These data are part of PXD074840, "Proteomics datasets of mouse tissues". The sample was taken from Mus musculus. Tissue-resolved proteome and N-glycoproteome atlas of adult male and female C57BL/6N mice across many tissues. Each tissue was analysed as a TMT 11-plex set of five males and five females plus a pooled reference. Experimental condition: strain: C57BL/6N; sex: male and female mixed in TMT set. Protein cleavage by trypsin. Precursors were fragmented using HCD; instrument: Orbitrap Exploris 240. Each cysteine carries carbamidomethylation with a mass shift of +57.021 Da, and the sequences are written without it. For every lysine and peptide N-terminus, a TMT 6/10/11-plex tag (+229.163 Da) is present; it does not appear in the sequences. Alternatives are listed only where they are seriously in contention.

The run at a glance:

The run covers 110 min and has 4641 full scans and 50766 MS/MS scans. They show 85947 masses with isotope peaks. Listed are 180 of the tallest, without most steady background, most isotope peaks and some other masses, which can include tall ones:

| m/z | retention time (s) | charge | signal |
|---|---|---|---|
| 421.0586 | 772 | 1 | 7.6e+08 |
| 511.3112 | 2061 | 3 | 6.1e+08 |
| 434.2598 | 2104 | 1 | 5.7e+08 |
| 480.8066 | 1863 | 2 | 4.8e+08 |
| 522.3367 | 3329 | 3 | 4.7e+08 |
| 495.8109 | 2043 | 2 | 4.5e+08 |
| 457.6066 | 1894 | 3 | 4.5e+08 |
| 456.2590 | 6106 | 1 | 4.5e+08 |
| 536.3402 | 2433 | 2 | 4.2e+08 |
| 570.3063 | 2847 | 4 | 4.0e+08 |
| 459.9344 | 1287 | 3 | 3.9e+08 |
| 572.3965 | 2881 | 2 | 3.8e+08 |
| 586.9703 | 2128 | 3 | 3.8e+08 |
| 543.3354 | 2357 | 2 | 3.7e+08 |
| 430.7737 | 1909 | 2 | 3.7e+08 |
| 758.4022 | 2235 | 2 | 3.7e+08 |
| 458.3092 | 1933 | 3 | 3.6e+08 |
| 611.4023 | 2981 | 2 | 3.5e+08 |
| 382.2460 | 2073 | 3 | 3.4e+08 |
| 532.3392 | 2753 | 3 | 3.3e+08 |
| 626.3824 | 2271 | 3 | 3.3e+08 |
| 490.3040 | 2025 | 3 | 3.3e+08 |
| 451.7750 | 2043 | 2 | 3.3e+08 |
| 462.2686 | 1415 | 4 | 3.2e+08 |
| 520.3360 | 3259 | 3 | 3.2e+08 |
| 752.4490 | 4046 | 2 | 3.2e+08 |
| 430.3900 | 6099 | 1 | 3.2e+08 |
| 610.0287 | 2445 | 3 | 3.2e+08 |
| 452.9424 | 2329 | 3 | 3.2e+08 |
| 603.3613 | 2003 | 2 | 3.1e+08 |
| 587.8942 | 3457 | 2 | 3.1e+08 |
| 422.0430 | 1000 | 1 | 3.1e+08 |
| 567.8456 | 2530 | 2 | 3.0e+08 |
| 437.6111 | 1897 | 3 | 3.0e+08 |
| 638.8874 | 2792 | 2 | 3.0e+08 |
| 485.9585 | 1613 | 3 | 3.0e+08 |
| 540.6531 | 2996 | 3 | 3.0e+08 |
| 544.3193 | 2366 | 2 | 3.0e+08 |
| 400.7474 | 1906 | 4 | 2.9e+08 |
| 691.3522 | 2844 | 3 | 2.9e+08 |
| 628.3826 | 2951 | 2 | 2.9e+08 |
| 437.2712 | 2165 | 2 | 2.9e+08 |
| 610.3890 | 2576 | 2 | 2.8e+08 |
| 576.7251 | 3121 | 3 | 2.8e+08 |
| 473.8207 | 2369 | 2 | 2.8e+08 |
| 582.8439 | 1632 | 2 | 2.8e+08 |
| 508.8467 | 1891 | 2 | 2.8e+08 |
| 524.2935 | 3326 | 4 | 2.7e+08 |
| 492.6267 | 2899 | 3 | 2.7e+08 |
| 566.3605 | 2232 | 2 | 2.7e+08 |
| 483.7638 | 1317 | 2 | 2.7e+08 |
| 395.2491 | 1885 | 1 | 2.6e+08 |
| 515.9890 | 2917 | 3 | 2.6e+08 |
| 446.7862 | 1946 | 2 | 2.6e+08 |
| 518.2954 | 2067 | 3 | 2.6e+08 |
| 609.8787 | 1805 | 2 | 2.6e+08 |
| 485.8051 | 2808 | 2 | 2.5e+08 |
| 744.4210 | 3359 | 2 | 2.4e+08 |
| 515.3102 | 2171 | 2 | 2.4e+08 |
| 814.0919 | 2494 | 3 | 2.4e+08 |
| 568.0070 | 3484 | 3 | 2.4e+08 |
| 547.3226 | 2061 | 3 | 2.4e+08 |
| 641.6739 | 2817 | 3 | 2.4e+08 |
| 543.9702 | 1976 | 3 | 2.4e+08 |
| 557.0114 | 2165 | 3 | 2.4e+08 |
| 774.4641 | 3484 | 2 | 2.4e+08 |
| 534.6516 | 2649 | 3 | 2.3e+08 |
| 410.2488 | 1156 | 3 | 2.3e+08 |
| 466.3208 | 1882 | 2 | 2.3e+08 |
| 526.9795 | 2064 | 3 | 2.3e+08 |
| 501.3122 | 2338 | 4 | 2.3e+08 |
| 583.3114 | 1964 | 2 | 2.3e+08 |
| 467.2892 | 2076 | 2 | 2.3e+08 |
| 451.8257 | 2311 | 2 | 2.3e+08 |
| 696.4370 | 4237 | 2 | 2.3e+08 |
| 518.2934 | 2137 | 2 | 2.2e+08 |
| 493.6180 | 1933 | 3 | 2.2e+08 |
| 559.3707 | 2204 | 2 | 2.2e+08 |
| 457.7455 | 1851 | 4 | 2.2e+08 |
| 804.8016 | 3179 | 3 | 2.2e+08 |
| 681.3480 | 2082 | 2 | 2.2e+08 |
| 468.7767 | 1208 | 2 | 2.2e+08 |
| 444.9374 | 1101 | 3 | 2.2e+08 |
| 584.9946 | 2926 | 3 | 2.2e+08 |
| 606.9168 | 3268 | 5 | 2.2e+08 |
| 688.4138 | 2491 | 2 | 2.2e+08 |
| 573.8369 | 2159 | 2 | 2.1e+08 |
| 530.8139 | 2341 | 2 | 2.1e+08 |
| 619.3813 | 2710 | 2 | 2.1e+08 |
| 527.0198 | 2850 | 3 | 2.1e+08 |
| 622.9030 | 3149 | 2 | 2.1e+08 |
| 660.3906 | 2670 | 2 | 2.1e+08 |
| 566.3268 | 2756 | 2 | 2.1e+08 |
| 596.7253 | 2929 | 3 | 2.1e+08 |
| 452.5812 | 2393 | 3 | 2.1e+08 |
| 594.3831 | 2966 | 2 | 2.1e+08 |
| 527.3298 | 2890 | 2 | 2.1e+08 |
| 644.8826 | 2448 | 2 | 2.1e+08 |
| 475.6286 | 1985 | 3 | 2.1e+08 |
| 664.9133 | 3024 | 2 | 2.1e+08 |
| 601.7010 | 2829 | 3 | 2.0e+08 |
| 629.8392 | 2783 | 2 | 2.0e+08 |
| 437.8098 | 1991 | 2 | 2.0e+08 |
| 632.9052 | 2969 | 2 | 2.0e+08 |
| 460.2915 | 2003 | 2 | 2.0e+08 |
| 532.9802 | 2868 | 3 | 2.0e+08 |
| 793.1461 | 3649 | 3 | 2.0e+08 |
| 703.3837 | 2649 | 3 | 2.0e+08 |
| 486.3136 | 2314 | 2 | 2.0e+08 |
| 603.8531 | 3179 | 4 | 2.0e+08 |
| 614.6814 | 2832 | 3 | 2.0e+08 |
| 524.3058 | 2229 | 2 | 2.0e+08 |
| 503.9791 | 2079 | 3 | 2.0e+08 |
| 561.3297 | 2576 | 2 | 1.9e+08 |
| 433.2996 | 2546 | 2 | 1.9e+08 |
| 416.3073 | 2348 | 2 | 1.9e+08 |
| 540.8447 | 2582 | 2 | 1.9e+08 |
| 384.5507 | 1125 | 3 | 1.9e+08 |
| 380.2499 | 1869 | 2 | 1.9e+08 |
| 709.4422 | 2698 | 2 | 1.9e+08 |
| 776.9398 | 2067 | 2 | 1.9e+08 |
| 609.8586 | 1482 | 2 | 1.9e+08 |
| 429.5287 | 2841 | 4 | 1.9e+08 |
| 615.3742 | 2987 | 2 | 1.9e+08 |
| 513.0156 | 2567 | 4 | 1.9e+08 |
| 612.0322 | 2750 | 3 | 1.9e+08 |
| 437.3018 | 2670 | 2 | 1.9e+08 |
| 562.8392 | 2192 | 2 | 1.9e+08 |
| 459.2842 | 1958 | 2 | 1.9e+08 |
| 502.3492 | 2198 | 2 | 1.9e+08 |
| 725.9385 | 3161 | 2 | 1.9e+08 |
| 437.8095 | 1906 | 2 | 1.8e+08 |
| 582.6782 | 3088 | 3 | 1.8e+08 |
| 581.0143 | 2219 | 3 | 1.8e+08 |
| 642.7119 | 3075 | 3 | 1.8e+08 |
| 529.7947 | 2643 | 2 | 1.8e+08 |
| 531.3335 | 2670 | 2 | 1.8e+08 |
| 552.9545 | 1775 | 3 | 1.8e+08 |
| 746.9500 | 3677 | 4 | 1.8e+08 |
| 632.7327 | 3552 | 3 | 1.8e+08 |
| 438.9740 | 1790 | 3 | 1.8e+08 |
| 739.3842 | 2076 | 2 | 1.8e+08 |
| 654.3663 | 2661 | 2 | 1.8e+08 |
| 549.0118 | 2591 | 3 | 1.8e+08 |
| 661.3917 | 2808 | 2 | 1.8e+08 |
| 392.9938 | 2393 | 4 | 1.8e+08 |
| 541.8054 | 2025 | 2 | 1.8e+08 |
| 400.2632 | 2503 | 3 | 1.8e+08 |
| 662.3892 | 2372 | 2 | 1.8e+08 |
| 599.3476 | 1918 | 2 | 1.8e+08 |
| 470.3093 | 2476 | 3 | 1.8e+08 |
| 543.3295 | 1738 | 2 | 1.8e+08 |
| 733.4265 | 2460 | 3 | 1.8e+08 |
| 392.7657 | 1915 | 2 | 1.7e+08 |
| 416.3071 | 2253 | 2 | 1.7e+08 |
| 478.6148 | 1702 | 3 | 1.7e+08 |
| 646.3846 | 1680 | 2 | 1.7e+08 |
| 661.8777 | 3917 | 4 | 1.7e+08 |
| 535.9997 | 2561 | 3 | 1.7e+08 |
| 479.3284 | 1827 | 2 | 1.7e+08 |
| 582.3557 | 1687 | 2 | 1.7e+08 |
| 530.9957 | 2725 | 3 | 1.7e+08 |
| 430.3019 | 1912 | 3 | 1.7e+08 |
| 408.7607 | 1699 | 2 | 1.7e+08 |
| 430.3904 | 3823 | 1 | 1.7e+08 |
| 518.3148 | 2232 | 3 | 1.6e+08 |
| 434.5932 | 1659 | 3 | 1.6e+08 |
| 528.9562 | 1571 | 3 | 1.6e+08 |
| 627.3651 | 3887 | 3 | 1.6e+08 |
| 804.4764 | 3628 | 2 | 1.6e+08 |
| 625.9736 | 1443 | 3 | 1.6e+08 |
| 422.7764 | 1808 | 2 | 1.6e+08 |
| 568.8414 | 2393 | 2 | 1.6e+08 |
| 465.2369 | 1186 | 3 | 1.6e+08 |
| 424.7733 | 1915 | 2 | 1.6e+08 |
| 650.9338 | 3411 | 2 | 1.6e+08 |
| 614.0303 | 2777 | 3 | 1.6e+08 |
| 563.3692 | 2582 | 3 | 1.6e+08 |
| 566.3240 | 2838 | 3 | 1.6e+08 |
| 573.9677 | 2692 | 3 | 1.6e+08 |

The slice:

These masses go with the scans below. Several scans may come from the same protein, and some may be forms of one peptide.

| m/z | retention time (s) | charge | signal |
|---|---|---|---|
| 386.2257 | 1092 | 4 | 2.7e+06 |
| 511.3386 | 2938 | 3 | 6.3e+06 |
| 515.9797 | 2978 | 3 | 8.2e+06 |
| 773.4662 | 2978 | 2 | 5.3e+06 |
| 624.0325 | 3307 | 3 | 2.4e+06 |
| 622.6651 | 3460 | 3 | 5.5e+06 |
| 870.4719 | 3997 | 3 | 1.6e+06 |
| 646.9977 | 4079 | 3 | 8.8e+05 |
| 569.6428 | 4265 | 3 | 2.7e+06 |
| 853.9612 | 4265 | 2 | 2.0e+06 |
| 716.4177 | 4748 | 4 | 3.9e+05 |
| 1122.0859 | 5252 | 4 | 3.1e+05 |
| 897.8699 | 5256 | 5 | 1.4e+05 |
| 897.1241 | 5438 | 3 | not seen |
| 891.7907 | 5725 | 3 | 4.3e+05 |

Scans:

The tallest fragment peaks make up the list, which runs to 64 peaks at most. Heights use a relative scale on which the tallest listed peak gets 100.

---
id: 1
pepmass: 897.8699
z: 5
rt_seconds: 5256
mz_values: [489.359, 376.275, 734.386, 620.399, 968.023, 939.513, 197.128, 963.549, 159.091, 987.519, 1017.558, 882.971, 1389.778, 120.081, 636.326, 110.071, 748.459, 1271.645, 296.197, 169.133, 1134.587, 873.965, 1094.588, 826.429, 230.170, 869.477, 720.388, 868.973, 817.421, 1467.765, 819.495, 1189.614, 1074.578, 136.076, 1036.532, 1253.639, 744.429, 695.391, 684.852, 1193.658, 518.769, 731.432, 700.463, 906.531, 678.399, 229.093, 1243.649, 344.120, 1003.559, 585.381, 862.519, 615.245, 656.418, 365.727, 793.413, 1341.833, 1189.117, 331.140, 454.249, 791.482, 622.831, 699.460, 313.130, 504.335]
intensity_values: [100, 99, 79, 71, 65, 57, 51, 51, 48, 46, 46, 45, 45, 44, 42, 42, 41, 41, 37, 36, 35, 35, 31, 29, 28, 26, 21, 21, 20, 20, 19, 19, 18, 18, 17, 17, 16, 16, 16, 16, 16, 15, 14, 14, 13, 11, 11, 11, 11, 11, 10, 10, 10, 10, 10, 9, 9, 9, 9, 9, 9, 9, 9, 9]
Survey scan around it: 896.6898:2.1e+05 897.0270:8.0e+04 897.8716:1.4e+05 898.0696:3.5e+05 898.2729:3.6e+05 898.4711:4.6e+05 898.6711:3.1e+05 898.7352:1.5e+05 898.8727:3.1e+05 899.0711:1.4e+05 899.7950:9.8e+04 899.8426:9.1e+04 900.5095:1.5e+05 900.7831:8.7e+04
Matched peaks: 110.071 [imm(H)], 120.081 [imm(F)], 159.091 [imm(W)], 169.133 [internal PV-CO], 197.128 [internal PV], 229.093 [internal NN], 230.170 [whole tag], 296.197 [internal PVV], 313.130 [internal GWS-H2O], 331.140 [internal GWS], 344.120 [internal NND], 376.275 [y_1], 489.359 [y_2], 585.381 [b_3], 620.399 [y_3], 636.326 [b_9 2+], 656.418 [b_4], 684.852 [b_10 2+], 695.391 [y_11 2+], 731.432 [y_4-NH3], 734.386 [b_11 2+], 748.459 [y_4], 817.421 [b_13-H2O 2+], 819.495 [y_5], 826.429 [b_13 2+], 873.965 [b_14-H2O 2+], 882.971 [b_14 2+], 906.531 [y_6], 939.513 [b_15 2+], 963.549 [y_7], 968.023 [b_16 2+], 987.519 [b_7], 1017.558 [b_17 2+], 1074.578 [b_18 2+], 1094.588 [y_8], 1134.587 [b_8], 1189.117 [b_20 2+], 1189.614 [b_20 2+ iso1], 1193.658 [y_9], 1243.649 [a_9], 1253.639 [b_21 2+], 1271.645 [b_9], 1389.778 [y_11], 1467.765 [b_11]
Possible peptides:
  ELLASEDFHPVPSIIGVNNDEFGWSIPVVMGSAQMIK: 99%

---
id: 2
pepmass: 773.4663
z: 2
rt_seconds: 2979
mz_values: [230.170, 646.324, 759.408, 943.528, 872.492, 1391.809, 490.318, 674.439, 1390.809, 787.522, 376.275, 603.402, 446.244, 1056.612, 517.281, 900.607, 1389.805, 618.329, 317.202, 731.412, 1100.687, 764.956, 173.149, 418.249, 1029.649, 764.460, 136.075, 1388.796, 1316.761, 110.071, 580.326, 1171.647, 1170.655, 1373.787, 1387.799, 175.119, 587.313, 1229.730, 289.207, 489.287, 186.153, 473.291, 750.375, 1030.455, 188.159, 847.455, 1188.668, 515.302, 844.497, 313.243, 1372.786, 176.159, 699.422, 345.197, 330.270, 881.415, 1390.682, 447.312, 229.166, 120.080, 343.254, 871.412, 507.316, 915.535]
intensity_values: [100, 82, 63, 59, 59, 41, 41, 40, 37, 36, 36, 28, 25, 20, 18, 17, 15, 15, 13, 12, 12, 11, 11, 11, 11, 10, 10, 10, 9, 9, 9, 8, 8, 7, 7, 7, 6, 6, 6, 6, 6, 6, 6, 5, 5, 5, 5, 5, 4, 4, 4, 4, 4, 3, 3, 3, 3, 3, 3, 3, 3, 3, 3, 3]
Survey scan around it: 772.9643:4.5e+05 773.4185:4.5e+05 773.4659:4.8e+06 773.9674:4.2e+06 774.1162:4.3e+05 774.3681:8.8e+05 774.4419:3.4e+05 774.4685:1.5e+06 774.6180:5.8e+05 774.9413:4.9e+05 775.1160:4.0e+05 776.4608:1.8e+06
Matched peaks: 230.170 [whole tag], 289.207 [a_1], 317.202 [b_1], 376.275 [y_1], 418.249 [a_2], 446.244 [b_2], 473.291 [y_2-NH3], 489.287 [a_3], 490.318 [y_2], 517.281 [b_3], 603.402 [y_3], 618.329 [a_4], 646.324 [b_4], 674.439 [y_4], 731.412 [a_5], 759.408 [b_5], 764.460 [precursor-H2O 2+], 764.956 [precursor-NH3 2+], 787.522 [y_5], 844.497 [a_6], 872.492 [b_6], 900.607 [y_6], 915.535 [a_7], 943.528 [b_7], 1029.649 [y_7], 1056.612 [b_8], 1100.687 [y_8], 1170.655 [b_9], 1229.730 [y_9]
Possible peptides:
  SEAEILAINK: 99%

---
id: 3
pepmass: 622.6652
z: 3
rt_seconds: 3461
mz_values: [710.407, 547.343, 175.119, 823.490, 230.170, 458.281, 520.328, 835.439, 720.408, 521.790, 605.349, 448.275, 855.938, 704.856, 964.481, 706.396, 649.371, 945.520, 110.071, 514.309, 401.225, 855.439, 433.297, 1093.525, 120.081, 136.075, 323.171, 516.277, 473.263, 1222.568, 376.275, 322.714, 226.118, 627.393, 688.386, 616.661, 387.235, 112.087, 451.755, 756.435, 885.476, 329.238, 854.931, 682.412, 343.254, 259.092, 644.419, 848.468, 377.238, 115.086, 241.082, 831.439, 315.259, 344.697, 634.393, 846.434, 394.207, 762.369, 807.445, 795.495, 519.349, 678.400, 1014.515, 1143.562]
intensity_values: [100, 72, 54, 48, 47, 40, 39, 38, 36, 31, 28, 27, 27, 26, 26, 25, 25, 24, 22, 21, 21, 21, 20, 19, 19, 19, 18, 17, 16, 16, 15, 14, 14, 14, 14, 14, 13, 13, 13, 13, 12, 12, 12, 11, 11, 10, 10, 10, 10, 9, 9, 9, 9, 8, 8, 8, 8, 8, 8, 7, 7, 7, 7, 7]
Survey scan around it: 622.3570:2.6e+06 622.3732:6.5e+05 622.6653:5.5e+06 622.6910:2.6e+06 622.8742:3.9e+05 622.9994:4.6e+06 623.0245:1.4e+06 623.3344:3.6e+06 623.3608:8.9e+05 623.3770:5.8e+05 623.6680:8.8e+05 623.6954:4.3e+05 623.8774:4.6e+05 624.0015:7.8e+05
Matched peaks: 112.087 [imm(R-NH3)], 120.081 [imm(F)], 175.119 [y_1], 230.170 [whole tag], 315.259 [a_1], 322.714 [y_5 2+], 343.254 [b_1], 387.235 [y_6 2+], 401.225 [y_3-NH3], 451.755 [y_7 2+], 458.281 [b_2], 514.309 [y_4-NH3], 516.277 [y_8 2+], 605.349 [b_3], 616.661 [precursor-H2O 3+], 627.393 [y_5-NH3], 644.419 [y_5], 678.400 [a_4], 688.386 [b_4-H2O], 704.856 [y_11 2+], 706.396 [b_4], 756.435 [y_6-NH3], 762.369 [y_12 2+], 807.445 [a_5], 835.439 [b_5], 846.434 [b_12 2+], 885.476 [y_7-NH3], 964.481 [b_6], 1014.515 [y_8-NH3], 1093.525 [b_7], 1143.562 [y_9-NH3], 1222.568 [b_8]
Possible peptides:
  LDFTEEEELLSRR: 99%
Probably mixed in: FAVYLPPQAESGK/3 at m/z 622.36, with 376.275 [y_1], 433.297 [y_2], 448.275 [b_2], 520.328 [y_3], 547.343 [b_3], 649.371 [y_4], 710.407 [b_4], 720.408 [y_5], 823.490 [b_5], 848.468 [y_6], 945.520 [y_7]

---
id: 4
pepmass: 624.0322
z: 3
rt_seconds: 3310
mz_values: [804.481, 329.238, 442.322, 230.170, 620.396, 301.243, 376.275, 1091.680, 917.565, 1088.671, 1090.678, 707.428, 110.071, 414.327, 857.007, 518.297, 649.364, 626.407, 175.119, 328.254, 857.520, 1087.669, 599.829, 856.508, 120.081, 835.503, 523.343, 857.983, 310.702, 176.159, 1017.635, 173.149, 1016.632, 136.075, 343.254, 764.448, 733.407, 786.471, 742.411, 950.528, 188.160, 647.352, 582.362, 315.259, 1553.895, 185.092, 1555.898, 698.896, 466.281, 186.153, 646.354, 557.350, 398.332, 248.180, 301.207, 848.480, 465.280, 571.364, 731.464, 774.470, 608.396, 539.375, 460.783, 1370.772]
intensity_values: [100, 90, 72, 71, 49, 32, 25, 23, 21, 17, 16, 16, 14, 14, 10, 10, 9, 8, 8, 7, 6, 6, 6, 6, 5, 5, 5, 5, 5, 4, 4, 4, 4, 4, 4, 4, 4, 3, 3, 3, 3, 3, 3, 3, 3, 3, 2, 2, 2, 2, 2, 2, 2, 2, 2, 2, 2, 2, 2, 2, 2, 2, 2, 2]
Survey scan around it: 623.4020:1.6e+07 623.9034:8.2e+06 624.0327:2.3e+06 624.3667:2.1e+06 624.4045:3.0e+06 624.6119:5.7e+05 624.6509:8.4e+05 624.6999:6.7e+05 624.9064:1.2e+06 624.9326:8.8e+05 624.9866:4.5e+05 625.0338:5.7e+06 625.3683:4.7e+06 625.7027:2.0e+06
Matched peaks: 120.081 [imm(F)], 136.075 [imm(Y)], 175.119 [y_1], 230.170 [whole tag], 301.207 [b_1], 460.783 [b_4 2+], 518.297 [b_5 2+], 599.829 [b_6 2+], 649.364 [b_7 2+], 698.896 [b_8 2+], 733.407 [b_9-H2O 2+], 742.411 [b_9 2+], 835.503 [y_7], 950.528 [y_8]
Possible peptides:
  AFKDDYVVSLVR: 90%

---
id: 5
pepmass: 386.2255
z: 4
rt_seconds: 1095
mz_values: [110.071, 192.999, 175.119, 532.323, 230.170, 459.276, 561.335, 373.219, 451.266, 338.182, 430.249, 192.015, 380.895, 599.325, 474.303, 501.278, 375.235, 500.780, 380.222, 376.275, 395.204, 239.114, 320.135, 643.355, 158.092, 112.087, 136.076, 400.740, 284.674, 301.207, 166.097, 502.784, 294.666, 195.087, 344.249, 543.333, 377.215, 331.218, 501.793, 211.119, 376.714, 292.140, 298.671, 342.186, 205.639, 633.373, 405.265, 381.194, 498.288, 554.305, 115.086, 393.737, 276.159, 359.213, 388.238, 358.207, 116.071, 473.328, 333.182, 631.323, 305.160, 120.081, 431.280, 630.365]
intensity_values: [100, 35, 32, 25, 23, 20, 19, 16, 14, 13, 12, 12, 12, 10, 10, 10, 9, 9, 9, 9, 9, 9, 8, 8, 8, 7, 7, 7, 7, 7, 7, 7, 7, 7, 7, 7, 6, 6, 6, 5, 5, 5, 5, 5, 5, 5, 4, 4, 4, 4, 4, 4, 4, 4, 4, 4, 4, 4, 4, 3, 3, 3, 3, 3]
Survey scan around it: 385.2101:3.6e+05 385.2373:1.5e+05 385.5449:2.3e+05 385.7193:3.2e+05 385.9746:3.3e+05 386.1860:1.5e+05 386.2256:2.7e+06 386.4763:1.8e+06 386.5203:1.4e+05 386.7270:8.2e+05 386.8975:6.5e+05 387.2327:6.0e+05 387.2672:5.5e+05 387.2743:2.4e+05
Matched peaks: 110.071 [imm(H)], 112.087 [imm(R-NH3)], 230.170 [whole tag], 301.207 [b_1], 388.238 [b_2], 498.288 [b_3-H2O], 554.305 [y_4], 631.323 [b_4]
Possible peptides:
  ASQDKHREL: 95%

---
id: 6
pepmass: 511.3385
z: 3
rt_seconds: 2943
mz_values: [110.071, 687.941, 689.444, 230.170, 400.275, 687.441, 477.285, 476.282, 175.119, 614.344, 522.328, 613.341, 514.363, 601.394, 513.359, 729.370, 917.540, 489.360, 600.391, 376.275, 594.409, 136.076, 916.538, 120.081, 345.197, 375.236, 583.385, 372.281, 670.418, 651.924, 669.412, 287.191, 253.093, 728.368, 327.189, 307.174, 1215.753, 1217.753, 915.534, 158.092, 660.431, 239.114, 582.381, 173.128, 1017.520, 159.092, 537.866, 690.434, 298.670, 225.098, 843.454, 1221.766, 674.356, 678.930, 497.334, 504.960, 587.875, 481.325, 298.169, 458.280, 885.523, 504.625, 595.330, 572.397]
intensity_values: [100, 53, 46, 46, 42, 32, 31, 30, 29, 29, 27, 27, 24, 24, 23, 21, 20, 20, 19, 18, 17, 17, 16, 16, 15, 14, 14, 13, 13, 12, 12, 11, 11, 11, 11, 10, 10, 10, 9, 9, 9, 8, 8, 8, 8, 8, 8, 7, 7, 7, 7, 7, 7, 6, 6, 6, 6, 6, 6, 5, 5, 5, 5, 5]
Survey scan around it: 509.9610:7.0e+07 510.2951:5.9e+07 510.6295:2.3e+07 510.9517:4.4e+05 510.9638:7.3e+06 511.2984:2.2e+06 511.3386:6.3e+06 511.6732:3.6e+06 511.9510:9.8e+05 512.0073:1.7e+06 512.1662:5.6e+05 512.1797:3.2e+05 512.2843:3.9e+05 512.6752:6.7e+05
Matched peaks: 230.170 [whole tag], 345.197 [b_1], 376.275 [y_1], 458.280 [b_2], 481.325 [y_4 2+], 489.360 [y_2], 522.328 [b_5 2+], 537.866 [y_5 2+], 594.409 [y_6 2+]
Possible peptides:
  DLIKDLK: 90%
Probably mixed in: GLLSSLDHTSIR/3 at m/z 509.96, with 175.119 [y_1], 375.236 [y_3], 400.275 [b_2], 476.282 [y_4], 513.359 [b_3], 600.391 [b_4], 613.341 [y_5], 728.368 [y_6], 915.534 [b_7]

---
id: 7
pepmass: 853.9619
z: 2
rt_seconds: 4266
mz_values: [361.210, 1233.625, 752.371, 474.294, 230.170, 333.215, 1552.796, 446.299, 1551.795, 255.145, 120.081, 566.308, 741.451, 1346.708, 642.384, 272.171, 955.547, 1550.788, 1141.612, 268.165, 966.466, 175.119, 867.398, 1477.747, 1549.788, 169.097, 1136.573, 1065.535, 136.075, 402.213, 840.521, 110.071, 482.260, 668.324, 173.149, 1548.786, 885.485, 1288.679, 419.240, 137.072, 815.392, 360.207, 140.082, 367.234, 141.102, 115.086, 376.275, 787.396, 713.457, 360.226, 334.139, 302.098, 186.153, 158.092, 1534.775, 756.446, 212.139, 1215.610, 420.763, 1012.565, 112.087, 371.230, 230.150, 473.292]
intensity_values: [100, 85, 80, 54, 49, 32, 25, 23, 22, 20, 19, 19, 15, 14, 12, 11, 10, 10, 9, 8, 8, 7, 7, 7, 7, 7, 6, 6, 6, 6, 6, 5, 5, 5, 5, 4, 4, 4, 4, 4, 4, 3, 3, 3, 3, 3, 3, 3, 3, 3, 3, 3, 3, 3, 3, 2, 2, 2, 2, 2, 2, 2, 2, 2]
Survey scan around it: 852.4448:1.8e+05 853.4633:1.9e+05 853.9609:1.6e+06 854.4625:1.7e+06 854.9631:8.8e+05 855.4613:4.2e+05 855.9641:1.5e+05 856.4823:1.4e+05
Matched peaks: 112.087 [imm(R-NH3)], 120.081 [imm(F)], 141.102 [internal PA-CO], 158.092 [y_1-NH3], 169.097 [internal PA], 175.119 [y_1], 230.170 [whole tag], 255.145 [y_2-NH3], 268.165 [internal PAV], 272.171 [y_2], 302.098 [internal DGE], 333.215 [a_1], 334.139 [internal GEF], 361.210 [b_1], 367.234 [internal PAVV], 402.213 [y_3-NH3], 419.240 [y_3], 446.299 [a_2], 474.294 [b_2], 482.260 [internal PAVVD], 566.308 [y_4], 642.384 [b_4], 713.457 [a_5], 741.451 [b_5], 752.371 [y_6], 840.521 [b_6], 867.398 [y_7], 955.547 [b_7], 966.466 [y_8], 1012.565 [b_8], 1065.535 [y_9], 1136.573 [y_10], 1141.612 [b_9], 1215.610 [y_11-H2O], 1233.625 [y_11], 1288.679 [b_10], 1346.708 [y_12]
Possible peptides:
  MIPAVVDGEFFPR: 99%

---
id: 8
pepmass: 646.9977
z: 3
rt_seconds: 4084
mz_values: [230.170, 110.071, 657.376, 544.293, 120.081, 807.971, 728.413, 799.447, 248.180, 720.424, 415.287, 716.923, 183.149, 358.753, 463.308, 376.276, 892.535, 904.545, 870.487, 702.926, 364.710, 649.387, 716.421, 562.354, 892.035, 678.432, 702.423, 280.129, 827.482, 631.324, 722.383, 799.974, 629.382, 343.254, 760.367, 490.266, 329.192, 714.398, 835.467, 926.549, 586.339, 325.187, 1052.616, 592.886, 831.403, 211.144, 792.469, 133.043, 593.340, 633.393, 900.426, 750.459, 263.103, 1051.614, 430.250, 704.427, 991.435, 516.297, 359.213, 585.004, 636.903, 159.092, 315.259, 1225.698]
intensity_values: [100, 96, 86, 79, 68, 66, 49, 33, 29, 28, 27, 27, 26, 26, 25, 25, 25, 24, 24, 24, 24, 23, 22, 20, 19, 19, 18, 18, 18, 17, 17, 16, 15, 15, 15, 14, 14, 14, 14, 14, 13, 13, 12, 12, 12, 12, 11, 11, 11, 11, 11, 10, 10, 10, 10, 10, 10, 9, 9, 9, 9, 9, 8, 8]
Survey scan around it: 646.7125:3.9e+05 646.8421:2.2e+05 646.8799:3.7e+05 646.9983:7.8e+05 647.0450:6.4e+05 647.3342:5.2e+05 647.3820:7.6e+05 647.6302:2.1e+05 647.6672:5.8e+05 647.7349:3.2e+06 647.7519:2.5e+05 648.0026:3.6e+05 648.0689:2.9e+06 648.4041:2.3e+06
Matched peaks: 120.081 [imm(F)], 133.043 [imm(C(cam))], 230.170 [whole tag], 516.297 [b_4], 593.340 [y_5], 631.324 [b_5], 722.383 [y_6], 760.367 [b_6], 831.403 [b_7], 835.467 [y_7], 991.435 [b_8]
Possible peptides:
  GAGTDEACLIEIFASR: 90%
Probably mixed in: IQDAGLVLADALRK/3 at m/z 647.74, with 376.276 [y_1], 586.339 [b_3], 657.376 [b_4], 714.398 [b_5], 827.482 [b_6], 926.549 [b_7], 1225.698 [b_10]

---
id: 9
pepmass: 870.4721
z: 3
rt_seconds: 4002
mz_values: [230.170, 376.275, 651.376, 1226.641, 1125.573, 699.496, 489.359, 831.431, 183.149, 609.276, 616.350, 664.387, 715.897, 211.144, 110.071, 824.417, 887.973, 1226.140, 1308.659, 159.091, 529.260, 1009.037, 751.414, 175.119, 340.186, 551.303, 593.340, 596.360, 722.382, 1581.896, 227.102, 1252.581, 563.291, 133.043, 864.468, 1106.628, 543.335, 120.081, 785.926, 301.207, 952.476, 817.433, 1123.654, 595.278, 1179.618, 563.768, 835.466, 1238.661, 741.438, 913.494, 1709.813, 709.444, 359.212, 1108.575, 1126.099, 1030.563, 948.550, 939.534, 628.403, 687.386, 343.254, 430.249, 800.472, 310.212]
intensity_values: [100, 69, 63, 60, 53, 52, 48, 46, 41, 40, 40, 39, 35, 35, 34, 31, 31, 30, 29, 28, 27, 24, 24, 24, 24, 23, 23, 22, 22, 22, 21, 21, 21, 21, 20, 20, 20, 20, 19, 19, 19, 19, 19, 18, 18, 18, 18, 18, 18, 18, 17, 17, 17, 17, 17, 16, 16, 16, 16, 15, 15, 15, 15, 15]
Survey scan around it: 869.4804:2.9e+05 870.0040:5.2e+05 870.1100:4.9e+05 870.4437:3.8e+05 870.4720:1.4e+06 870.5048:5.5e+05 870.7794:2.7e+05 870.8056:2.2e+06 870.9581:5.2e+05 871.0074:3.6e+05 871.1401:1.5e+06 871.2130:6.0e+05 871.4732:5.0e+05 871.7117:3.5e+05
Relative to scan 8, this peptide measures about 670.42 Da heavier. The peaks in common include that scan's y_5, y_6 and y_7.
Matched peaks: 120.081 [imm(F)], 133.043 [imm(C(cam))], 175.119 [y_1], 230.170 [whole tag], 359.212 [b_1], 430.249 [b_2], 543.335 [b_3], 593.340 [y_5], 651.376 [b_9 2+], 715.897 [b_10 2+], 722.382 [y_6], 751.414 [b_11 2+], 831.431 [b_12 2+], 835.466 [y_7], 864.468 [precursor-H2O 3+], 887.973 [b_13 2+], 948.550 [y_8], 1009.037 [b_15 2+], 1108.575 [y_9], 1126.099 [y_19 2+], 1179.618 [y_10], 1308.659 [y_11], 1709.813 [y_16]
Possible peptides:
  EAIKGAGTDEACLIEIFASR: 99%

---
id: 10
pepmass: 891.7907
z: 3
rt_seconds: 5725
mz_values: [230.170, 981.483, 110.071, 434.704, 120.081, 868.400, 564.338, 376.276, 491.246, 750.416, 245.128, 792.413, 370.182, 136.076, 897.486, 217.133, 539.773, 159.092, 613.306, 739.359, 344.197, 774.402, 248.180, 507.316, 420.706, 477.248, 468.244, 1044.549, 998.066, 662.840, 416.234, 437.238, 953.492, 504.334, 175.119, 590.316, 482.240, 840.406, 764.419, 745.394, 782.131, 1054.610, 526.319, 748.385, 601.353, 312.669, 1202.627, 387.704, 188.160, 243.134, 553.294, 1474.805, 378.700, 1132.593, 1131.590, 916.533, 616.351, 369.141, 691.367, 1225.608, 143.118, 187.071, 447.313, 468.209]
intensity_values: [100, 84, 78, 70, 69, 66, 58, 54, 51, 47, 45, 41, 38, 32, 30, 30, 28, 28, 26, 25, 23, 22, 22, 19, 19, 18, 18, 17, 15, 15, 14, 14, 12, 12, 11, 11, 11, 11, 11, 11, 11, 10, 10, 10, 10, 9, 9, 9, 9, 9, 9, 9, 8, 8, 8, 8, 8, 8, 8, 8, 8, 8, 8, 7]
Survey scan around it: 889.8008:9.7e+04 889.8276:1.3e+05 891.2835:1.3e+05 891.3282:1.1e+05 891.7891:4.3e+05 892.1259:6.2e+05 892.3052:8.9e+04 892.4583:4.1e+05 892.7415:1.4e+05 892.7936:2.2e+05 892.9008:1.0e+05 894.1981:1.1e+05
Matched peaks: 110.071 [imm(H)], 120.081 [imm(F)], 159.092 [imm(W)], 187.071 [internal AD], 217.133 [internal PF-CO], 230.170 [whole tag], 243.134 [internal EI], 245.128 [internal PF], 312.669 [b_4 2+], 344.197 [internal PFV], 370.182 [b_5 2+], 376.276 [y_1], 416.234 [b_2], 434.704 [b_6 2+], 482.240 [b_7-H2O 2+], 491.246 [b_7 2+], 507.316 [y_2], 539.773 [b_8 2+], 553.294 [b_3], 564.338 [y_3], 613.306 [b_9 2+], 662.840 [b_10 2+], 739.359 [b_5], 750.416 [y_4], 840.406 [a_6], 868.400 [b_6], 897.486 [y_5], 953.492 [a_7], 981.483 [b_7], 1044.549 [y_6], 1131.590 [y_7], 1132.593 [y_7 iso1], 1202.627 [y_8], 1225.608 [b_9]
Possible peptides:
  ADHADEIPFVFASFFWGMK: 99%

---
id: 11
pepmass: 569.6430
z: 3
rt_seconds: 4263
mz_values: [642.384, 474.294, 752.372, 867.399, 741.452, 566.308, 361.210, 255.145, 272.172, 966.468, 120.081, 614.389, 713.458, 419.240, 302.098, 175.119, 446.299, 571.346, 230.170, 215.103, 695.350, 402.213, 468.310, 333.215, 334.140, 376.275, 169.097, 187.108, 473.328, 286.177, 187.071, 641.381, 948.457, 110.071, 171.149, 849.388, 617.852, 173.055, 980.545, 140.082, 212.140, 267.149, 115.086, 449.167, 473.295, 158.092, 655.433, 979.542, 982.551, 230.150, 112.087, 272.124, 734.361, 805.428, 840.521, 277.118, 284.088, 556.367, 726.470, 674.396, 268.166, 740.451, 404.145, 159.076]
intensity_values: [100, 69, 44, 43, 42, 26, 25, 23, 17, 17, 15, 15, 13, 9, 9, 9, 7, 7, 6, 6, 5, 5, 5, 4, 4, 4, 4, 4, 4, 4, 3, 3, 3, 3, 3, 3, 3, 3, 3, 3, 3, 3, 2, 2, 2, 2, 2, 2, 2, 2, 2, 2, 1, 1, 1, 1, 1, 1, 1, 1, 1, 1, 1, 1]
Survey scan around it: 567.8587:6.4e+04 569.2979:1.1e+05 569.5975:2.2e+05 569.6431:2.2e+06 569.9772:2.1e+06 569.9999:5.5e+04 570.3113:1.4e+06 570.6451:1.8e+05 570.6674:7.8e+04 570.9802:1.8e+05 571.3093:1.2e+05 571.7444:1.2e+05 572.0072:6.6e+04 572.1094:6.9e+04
Same neutral mass as scan 7, in a different charge state and at about the same time. Shared peaks include that scan's b_6, y_1, y_2, y_3, y_4, y_6, y_7 and y_8.
Matched peaks: 112.087 [imm(R-NH3)], 120.081 [imm(F)], 158.092 [y_1-NH3], 159.076 [internal GE-CO], 169.097 [internal PA], 173.055 [internal DG], 175.119 [y_1], 187.071 [internal GE], 187.108 [internal VD-CO], 215.103 [internal VD], 230.170 [whole tag], 255.145 [y_2-NH3], 268.166 [internal PAV], 272.124 [internal VDG], 272.172 [y_2], 277.118 [internal EF], 284.088 [internal DGE-H2O], 302.098 [internal DGE], 333.215 [a_1], 334.140 [internal GEF], 361.210 [b_1], 402.213 [y_3-NH3], 419.240 [y_3], 446.299 [a_2], 449.167 [internal DGEF], 474.294 [b_2], 566.308 [y_4], 571.346 [b_3], 614.389 [a_4], 642.384 [b_4], 695.350 [y_5], 713.458 [a_5], 734.361 [y_6-H2O], 741.452 [b_5], 752.372 [y_6], 840.521 [b_6], 849.388 [y_7-H2O], 867.399 [y_7], 948.457 [y_8-H2O], 966.468 [y_8]
Possible peptides:
  MIPAVVDGEFFPR: 99%

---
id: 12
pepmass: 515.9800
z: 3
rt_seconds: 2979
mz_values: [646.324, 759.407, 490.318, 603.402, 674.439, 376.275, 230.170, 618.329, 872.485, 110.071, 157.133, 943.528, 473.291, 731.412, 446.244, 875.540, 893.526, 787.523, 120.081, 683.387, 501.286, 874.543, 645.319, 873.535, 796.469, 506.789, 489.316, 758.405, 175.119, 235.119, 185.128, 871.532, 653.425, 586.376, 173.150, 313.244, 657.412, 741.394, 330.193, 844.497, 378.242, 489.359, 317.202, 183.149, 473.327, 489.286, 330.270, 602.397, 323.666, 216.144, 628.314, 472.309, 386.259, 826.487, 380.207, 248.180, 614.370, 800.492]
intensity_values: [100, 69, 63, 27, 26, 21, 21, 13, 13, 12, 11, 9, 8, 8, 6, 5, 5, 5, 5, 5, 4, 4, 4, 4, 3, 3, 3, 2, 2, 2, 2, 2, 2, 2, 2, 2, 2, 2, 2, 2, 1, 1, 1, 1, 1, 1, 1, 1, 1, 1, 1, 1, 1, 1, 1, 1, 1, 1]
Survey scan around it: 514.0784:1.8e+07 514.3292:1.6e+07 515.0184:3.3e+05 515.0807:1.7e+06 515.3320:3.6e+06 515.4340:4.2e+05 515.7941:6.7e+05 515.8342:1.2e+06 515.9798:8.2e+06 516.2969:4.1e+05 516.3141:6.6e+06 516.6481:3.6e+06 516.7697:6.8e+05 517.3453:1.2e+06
The same neutral mass as scan 2, in a different charge state and at about the same time. The peaks in common include that scan's b_5, b_6, b_7, y_1, y_2, y_3, y_4 and y_5.
Matched peaks: 157.133 [internal LA-CO], 185.128 [internal LA], 230.170 [whole tag], 317.202 [b_1], 376.275 [y_1], 446.244 [b_2], 472.309 [y_2-H2O], 473.291 [y_2-NH3], 489.286 [a_3], 490.318 [y_2], 586.376 [y_3-NH3], 603.402 [y_3], 618.329 [a_4], 628.314 [b_4-H2O], 646.324 [b_4], 657.412 [y_4-NH3], 674.439 [y_4], 731.412 [a_5], 741.394 [b_5-H2O], 759.407 [b_5], 787.523 [y_5], 844.497 [a_6], 872.485 [b_6], 943.528 [b_7]
Possible peptides:
  SEAEILAINK: 99%

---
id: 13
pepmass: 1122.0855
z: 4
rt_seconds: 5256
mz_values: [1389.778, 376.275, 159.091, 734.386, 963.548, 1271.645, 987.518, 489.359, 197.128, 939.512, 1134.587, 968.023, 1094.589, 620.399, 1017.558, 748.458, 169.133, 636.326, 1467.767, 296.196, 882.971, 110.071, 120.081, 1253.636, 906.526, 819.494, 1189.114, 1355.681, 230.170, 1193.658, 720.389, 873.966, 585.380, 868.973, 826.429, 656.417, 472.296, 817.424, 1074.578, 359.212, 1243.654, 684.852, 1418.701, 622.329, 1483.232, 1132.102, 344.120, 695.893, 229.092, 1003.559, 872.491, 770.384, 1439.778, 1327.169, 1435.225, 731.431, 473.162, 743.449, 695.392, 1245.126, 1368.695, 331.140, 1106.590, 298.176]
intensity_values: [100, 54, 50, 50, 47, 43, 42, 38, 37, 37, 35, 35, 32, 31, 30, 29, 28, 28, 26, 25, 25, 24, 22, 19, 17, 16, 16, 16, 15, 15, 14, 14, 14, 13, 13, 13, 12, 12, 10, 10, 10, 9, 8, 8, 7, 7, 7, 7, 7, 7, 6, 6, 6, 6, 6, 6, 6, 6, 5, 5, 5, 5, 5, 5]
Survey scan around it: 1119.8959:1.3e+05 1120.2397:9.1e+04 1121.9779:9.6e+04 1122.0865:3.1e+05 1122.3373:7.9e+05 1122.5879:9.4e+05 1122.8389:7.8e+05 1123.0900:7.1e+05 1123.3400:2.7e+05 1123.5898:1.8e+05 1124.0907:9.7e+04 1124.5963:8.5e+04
Same neutral mass as scan 1, at another charge and at about the same time. Shared peaks include scan 1's y_4, y_5, y_6, y_7, y_8, y_9, y_11 and y_11 2+.
Matched peaks: 110.071 [imm(H)], 120.081 [imm(F)], 159.091 [imm(W)], 169.133 [internal PV-CO], 197.128 [internal PV], 229.092 [internal NN], 230.170 [whole tag], 296.196 [internal PVV], 298.176 [internal PSI], 331.140 [internal GWS], 344.120 [internal NND], 359.212 [b_1], 376.275 [y_1], 472.296 [b_2], 473.162 [internal NNDE], 489.359 [y_2], 585.380 [b_3], 620.399 [y_3], 636.326 [b_9 2+], 656.417 [b_4], 684.852 [b_10 2+], 695.392 [y_11 2+], 695.893 [y_11 2+ iso1], 731.431 [y_4-NH3], 734.386 [b_11 2+], 743.449 [b_5], 748.458 [y_4], 817.424 [b_13-H2O 2+], 819.494 [y_5], 826.429 [b_13 2+], 872.491 [b_6], 873.966 [b_14-H2O 2+], 882.971 [b_14 2+], 906.526 [y_6], 939.512 [b_15 2+], 963.548 [y_7], 968.023 [b_16 2+], 987.518 [b_7], 1017.558 [b_17 2+], 1074.578 [b_18 2+], 1094.589 [y_8], 1106.590 [a_8], 1134.587 [b_8], 1189.114 [b_20 2+], 1193.658 [y_9], 1243.654 [a_9], 1245.126 [b_21-NH3 2+], 1253.636 [b_21 2+], 1271.645 [b_9], 1327.169 [b_22 2+], 1355.681 [b_23 2+], 1368.695 [b_10], 1389.778 [y_11], 1439.778 [a_11], 1467.767 [b_11], 1483.232 [b_25-H2O 2+]
Possible peptides:
  ELLASEDFHPVPSIIGVNNDEFGWSIPVVMGSAQMIK: 99%

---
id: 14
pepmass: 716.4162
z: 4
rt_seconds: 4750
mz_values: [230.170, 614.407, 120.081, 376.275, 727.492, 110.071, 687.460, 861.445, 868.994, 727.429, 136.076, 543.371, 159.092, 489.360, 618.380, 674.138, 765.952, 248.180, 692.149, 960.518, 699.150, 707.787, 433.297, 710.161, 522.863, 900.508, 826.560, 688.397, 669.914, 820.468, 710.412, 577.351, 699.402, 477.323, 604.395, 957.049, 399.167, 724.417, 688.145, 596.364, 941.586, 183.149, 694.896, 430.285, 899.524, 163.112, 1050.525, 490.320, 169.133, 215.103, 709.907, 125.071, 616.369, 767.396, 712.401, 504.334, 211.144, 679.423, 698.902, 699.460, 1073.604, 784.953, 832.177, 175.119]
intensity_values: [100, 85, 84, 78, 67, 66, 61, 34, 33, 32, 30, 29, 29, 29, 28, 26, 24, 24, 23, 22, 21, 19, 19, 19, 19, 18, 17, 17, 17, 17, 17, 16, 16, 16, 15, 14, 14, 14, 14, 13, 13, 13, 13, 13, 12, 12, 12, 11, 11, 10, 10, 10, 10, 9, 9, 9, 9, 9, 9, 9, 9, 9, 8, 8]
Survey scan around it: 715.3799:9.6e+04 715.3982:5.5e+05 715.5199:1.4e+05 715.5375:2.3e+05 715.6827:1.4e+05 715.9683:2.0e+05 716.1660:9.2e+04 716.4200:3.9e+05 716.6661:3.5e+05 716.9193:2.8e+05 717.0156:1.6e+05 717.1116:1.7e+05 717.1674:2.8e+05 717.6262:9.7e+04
Matched peaks: 136.076 [imm(Y)], 159.092 [imm(W)], 230.170 [whole tag], 376.275 [y_1], 399.167 [internal PWD], 430.285 [b_2], 477.323 [y_2], 522.863 [y_5 2+], 543.371 [b_3], 604.395 [y_6 2+], 614.407 [b_4], 618.380 [internal YKP], 669.914 [y_7 2+], 687.460 [y_4], 727.429 [y_8 2+], 727.492 [b_5], 767.396 [internal DMYK], 820.468 [y_9 2+], 826.560 [b_6], 868.994 [y_10 2+], 941.586 [b_7], 1050.525 [internal PWDMYK]
Possible peptides:
  SILALVDGQPWDMYKPLTK: 99%

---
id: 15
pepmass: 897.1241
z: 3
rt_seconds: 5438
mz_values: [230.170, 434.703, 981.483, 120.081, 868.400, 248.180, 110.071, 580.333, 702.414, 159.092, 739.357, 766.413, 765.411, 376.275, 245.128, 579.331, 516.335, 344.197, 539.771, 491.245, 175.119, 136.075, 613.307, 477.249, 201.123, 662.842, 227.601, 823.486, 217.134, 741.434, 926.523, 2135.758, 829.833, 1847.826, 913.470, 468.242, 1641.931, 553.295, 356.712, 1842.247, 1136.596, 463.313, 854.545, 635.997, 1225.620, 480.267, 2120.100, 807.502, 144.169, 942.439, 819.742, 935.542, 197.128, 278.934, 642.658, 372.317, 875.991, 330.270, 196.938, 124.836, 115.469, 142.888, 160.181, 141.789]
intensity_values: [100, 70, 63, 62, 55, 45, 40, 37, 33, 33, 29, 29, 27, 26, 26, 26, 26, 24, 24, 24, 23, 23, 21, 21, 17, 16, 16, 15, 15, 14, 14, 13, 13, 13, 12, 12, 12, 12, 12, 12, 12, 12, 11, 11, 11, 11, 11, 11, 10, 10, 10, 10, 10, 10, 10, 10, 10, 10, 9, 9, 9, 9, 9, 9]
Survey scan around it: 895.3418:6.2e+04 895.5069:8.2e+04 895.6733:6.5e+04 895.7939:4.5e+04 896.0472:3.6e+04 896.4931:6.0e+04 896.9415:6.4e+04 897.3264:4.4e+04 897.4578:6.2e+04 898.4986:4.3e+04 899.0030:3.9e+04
Relative to scan 10, the neutral mass is about 16.00 Da heavier. Recurring here: scan 10's b_6, b_6 2+, b_7, b_7 2+, b_8 2+, b_9 2+, b_10 2+ and y_1. Moved by the same mass: scan 10's y_3 to 580.333, y_4 to 766.413.
Matched peaks: 110.071 [imm(H)], 120.081 [imm(F)], 159.092 [imm(W)], 217.134 [internal PF-CO], 230.170 [whole tag], 245.128 [internal PF], 344.197 [internal PFV], 376.275 [y_1], 434.703 [b_6 2+], 491.245 [b_7 2+], 516.335 [y_3-CH4SO], 539.771 [b_8 2+], 553.295 [b_3], 580.333 [y_3], 613.307 [b_9 2+], 662.842 [b_10 2+], 702.414 [y_4-CH4SO], 739.357 [b_5], 766.413 [y_4], 868.400 [b_6], 981.483 [b_7]
Possible peptides:
  ADHADEIPFVFASFFWGM(+15.99)K: 99%

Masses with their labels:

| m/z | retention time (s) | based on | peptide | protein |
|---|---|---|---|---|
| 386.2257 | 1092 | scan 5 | ASQDKHREL | Ces2c |
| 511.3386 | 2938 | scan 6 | DLIKDLK | Anxa11 (or a close relative) |
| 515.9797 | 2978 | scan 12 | SEAEILAINK | Ces2c |
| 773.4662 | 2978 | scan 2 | SEAEILAINK | Ces2c |
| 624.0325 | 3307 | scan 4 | AFKDDYVVSLVR | Mrpl39 |
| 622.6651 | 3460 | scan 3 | LDFTEEEELLSRR | Ces2c |
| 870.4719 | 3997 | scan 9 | EAIKGAGTDEACLIEIFASR | Anxa11 |
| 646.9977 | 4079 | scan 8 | GAGTDEACLIEIFASR | Anxa11 |
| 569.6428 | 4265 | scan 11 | MIPAVVDGEFFPR | Ces2c |
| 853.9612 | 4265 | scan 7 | MIPAVVDGEFFPR | Ces2c |
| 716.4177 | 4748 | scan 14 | SILALVDGQPWDMYKPLTK | Mrpl39 |
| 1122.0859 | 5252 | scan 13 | ELLASEDFHPVPSIIGVNNDEFGWSIPVVMGSAQMIK | Ces2c |
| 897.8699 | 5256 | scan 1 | ELLASEDFHPVPSIIGVNNDEFGWSIPVVMGSAQMIK | Ces2c |
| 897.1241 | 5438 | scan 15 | ADHADEIPFVFASFFWGM(+15.99)K | Ces2c |
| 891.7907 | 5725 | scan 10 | ADHADEIPFVFASFFWGMK | Ces2c |

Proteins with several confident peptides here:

- Scans 1, 2, 3, 5, 7, 10, 11, 12, 13 and 15: 6 peptides of Acylcarnitine hydrolase (Ces2c, Q91WG0). These scans cover residues 298-307, 311-323, 327-363, 457-488 and 553-561 of its 561 residues.
- Scans 4 and 14: 2 peptides of Large ribosomal subunit protein mL39 (Mrpl39, Q9JKF7). These scans cover residues 100-118 and 154-165 of its 336 residues.
- Scans 6, 8 and 9: 3 peptides of Annexin A11 (Anxa11, P97384). These scans cover residues 247-253 and 281-300 of its 503 residues. 1 of the peptides could also come from a close relative.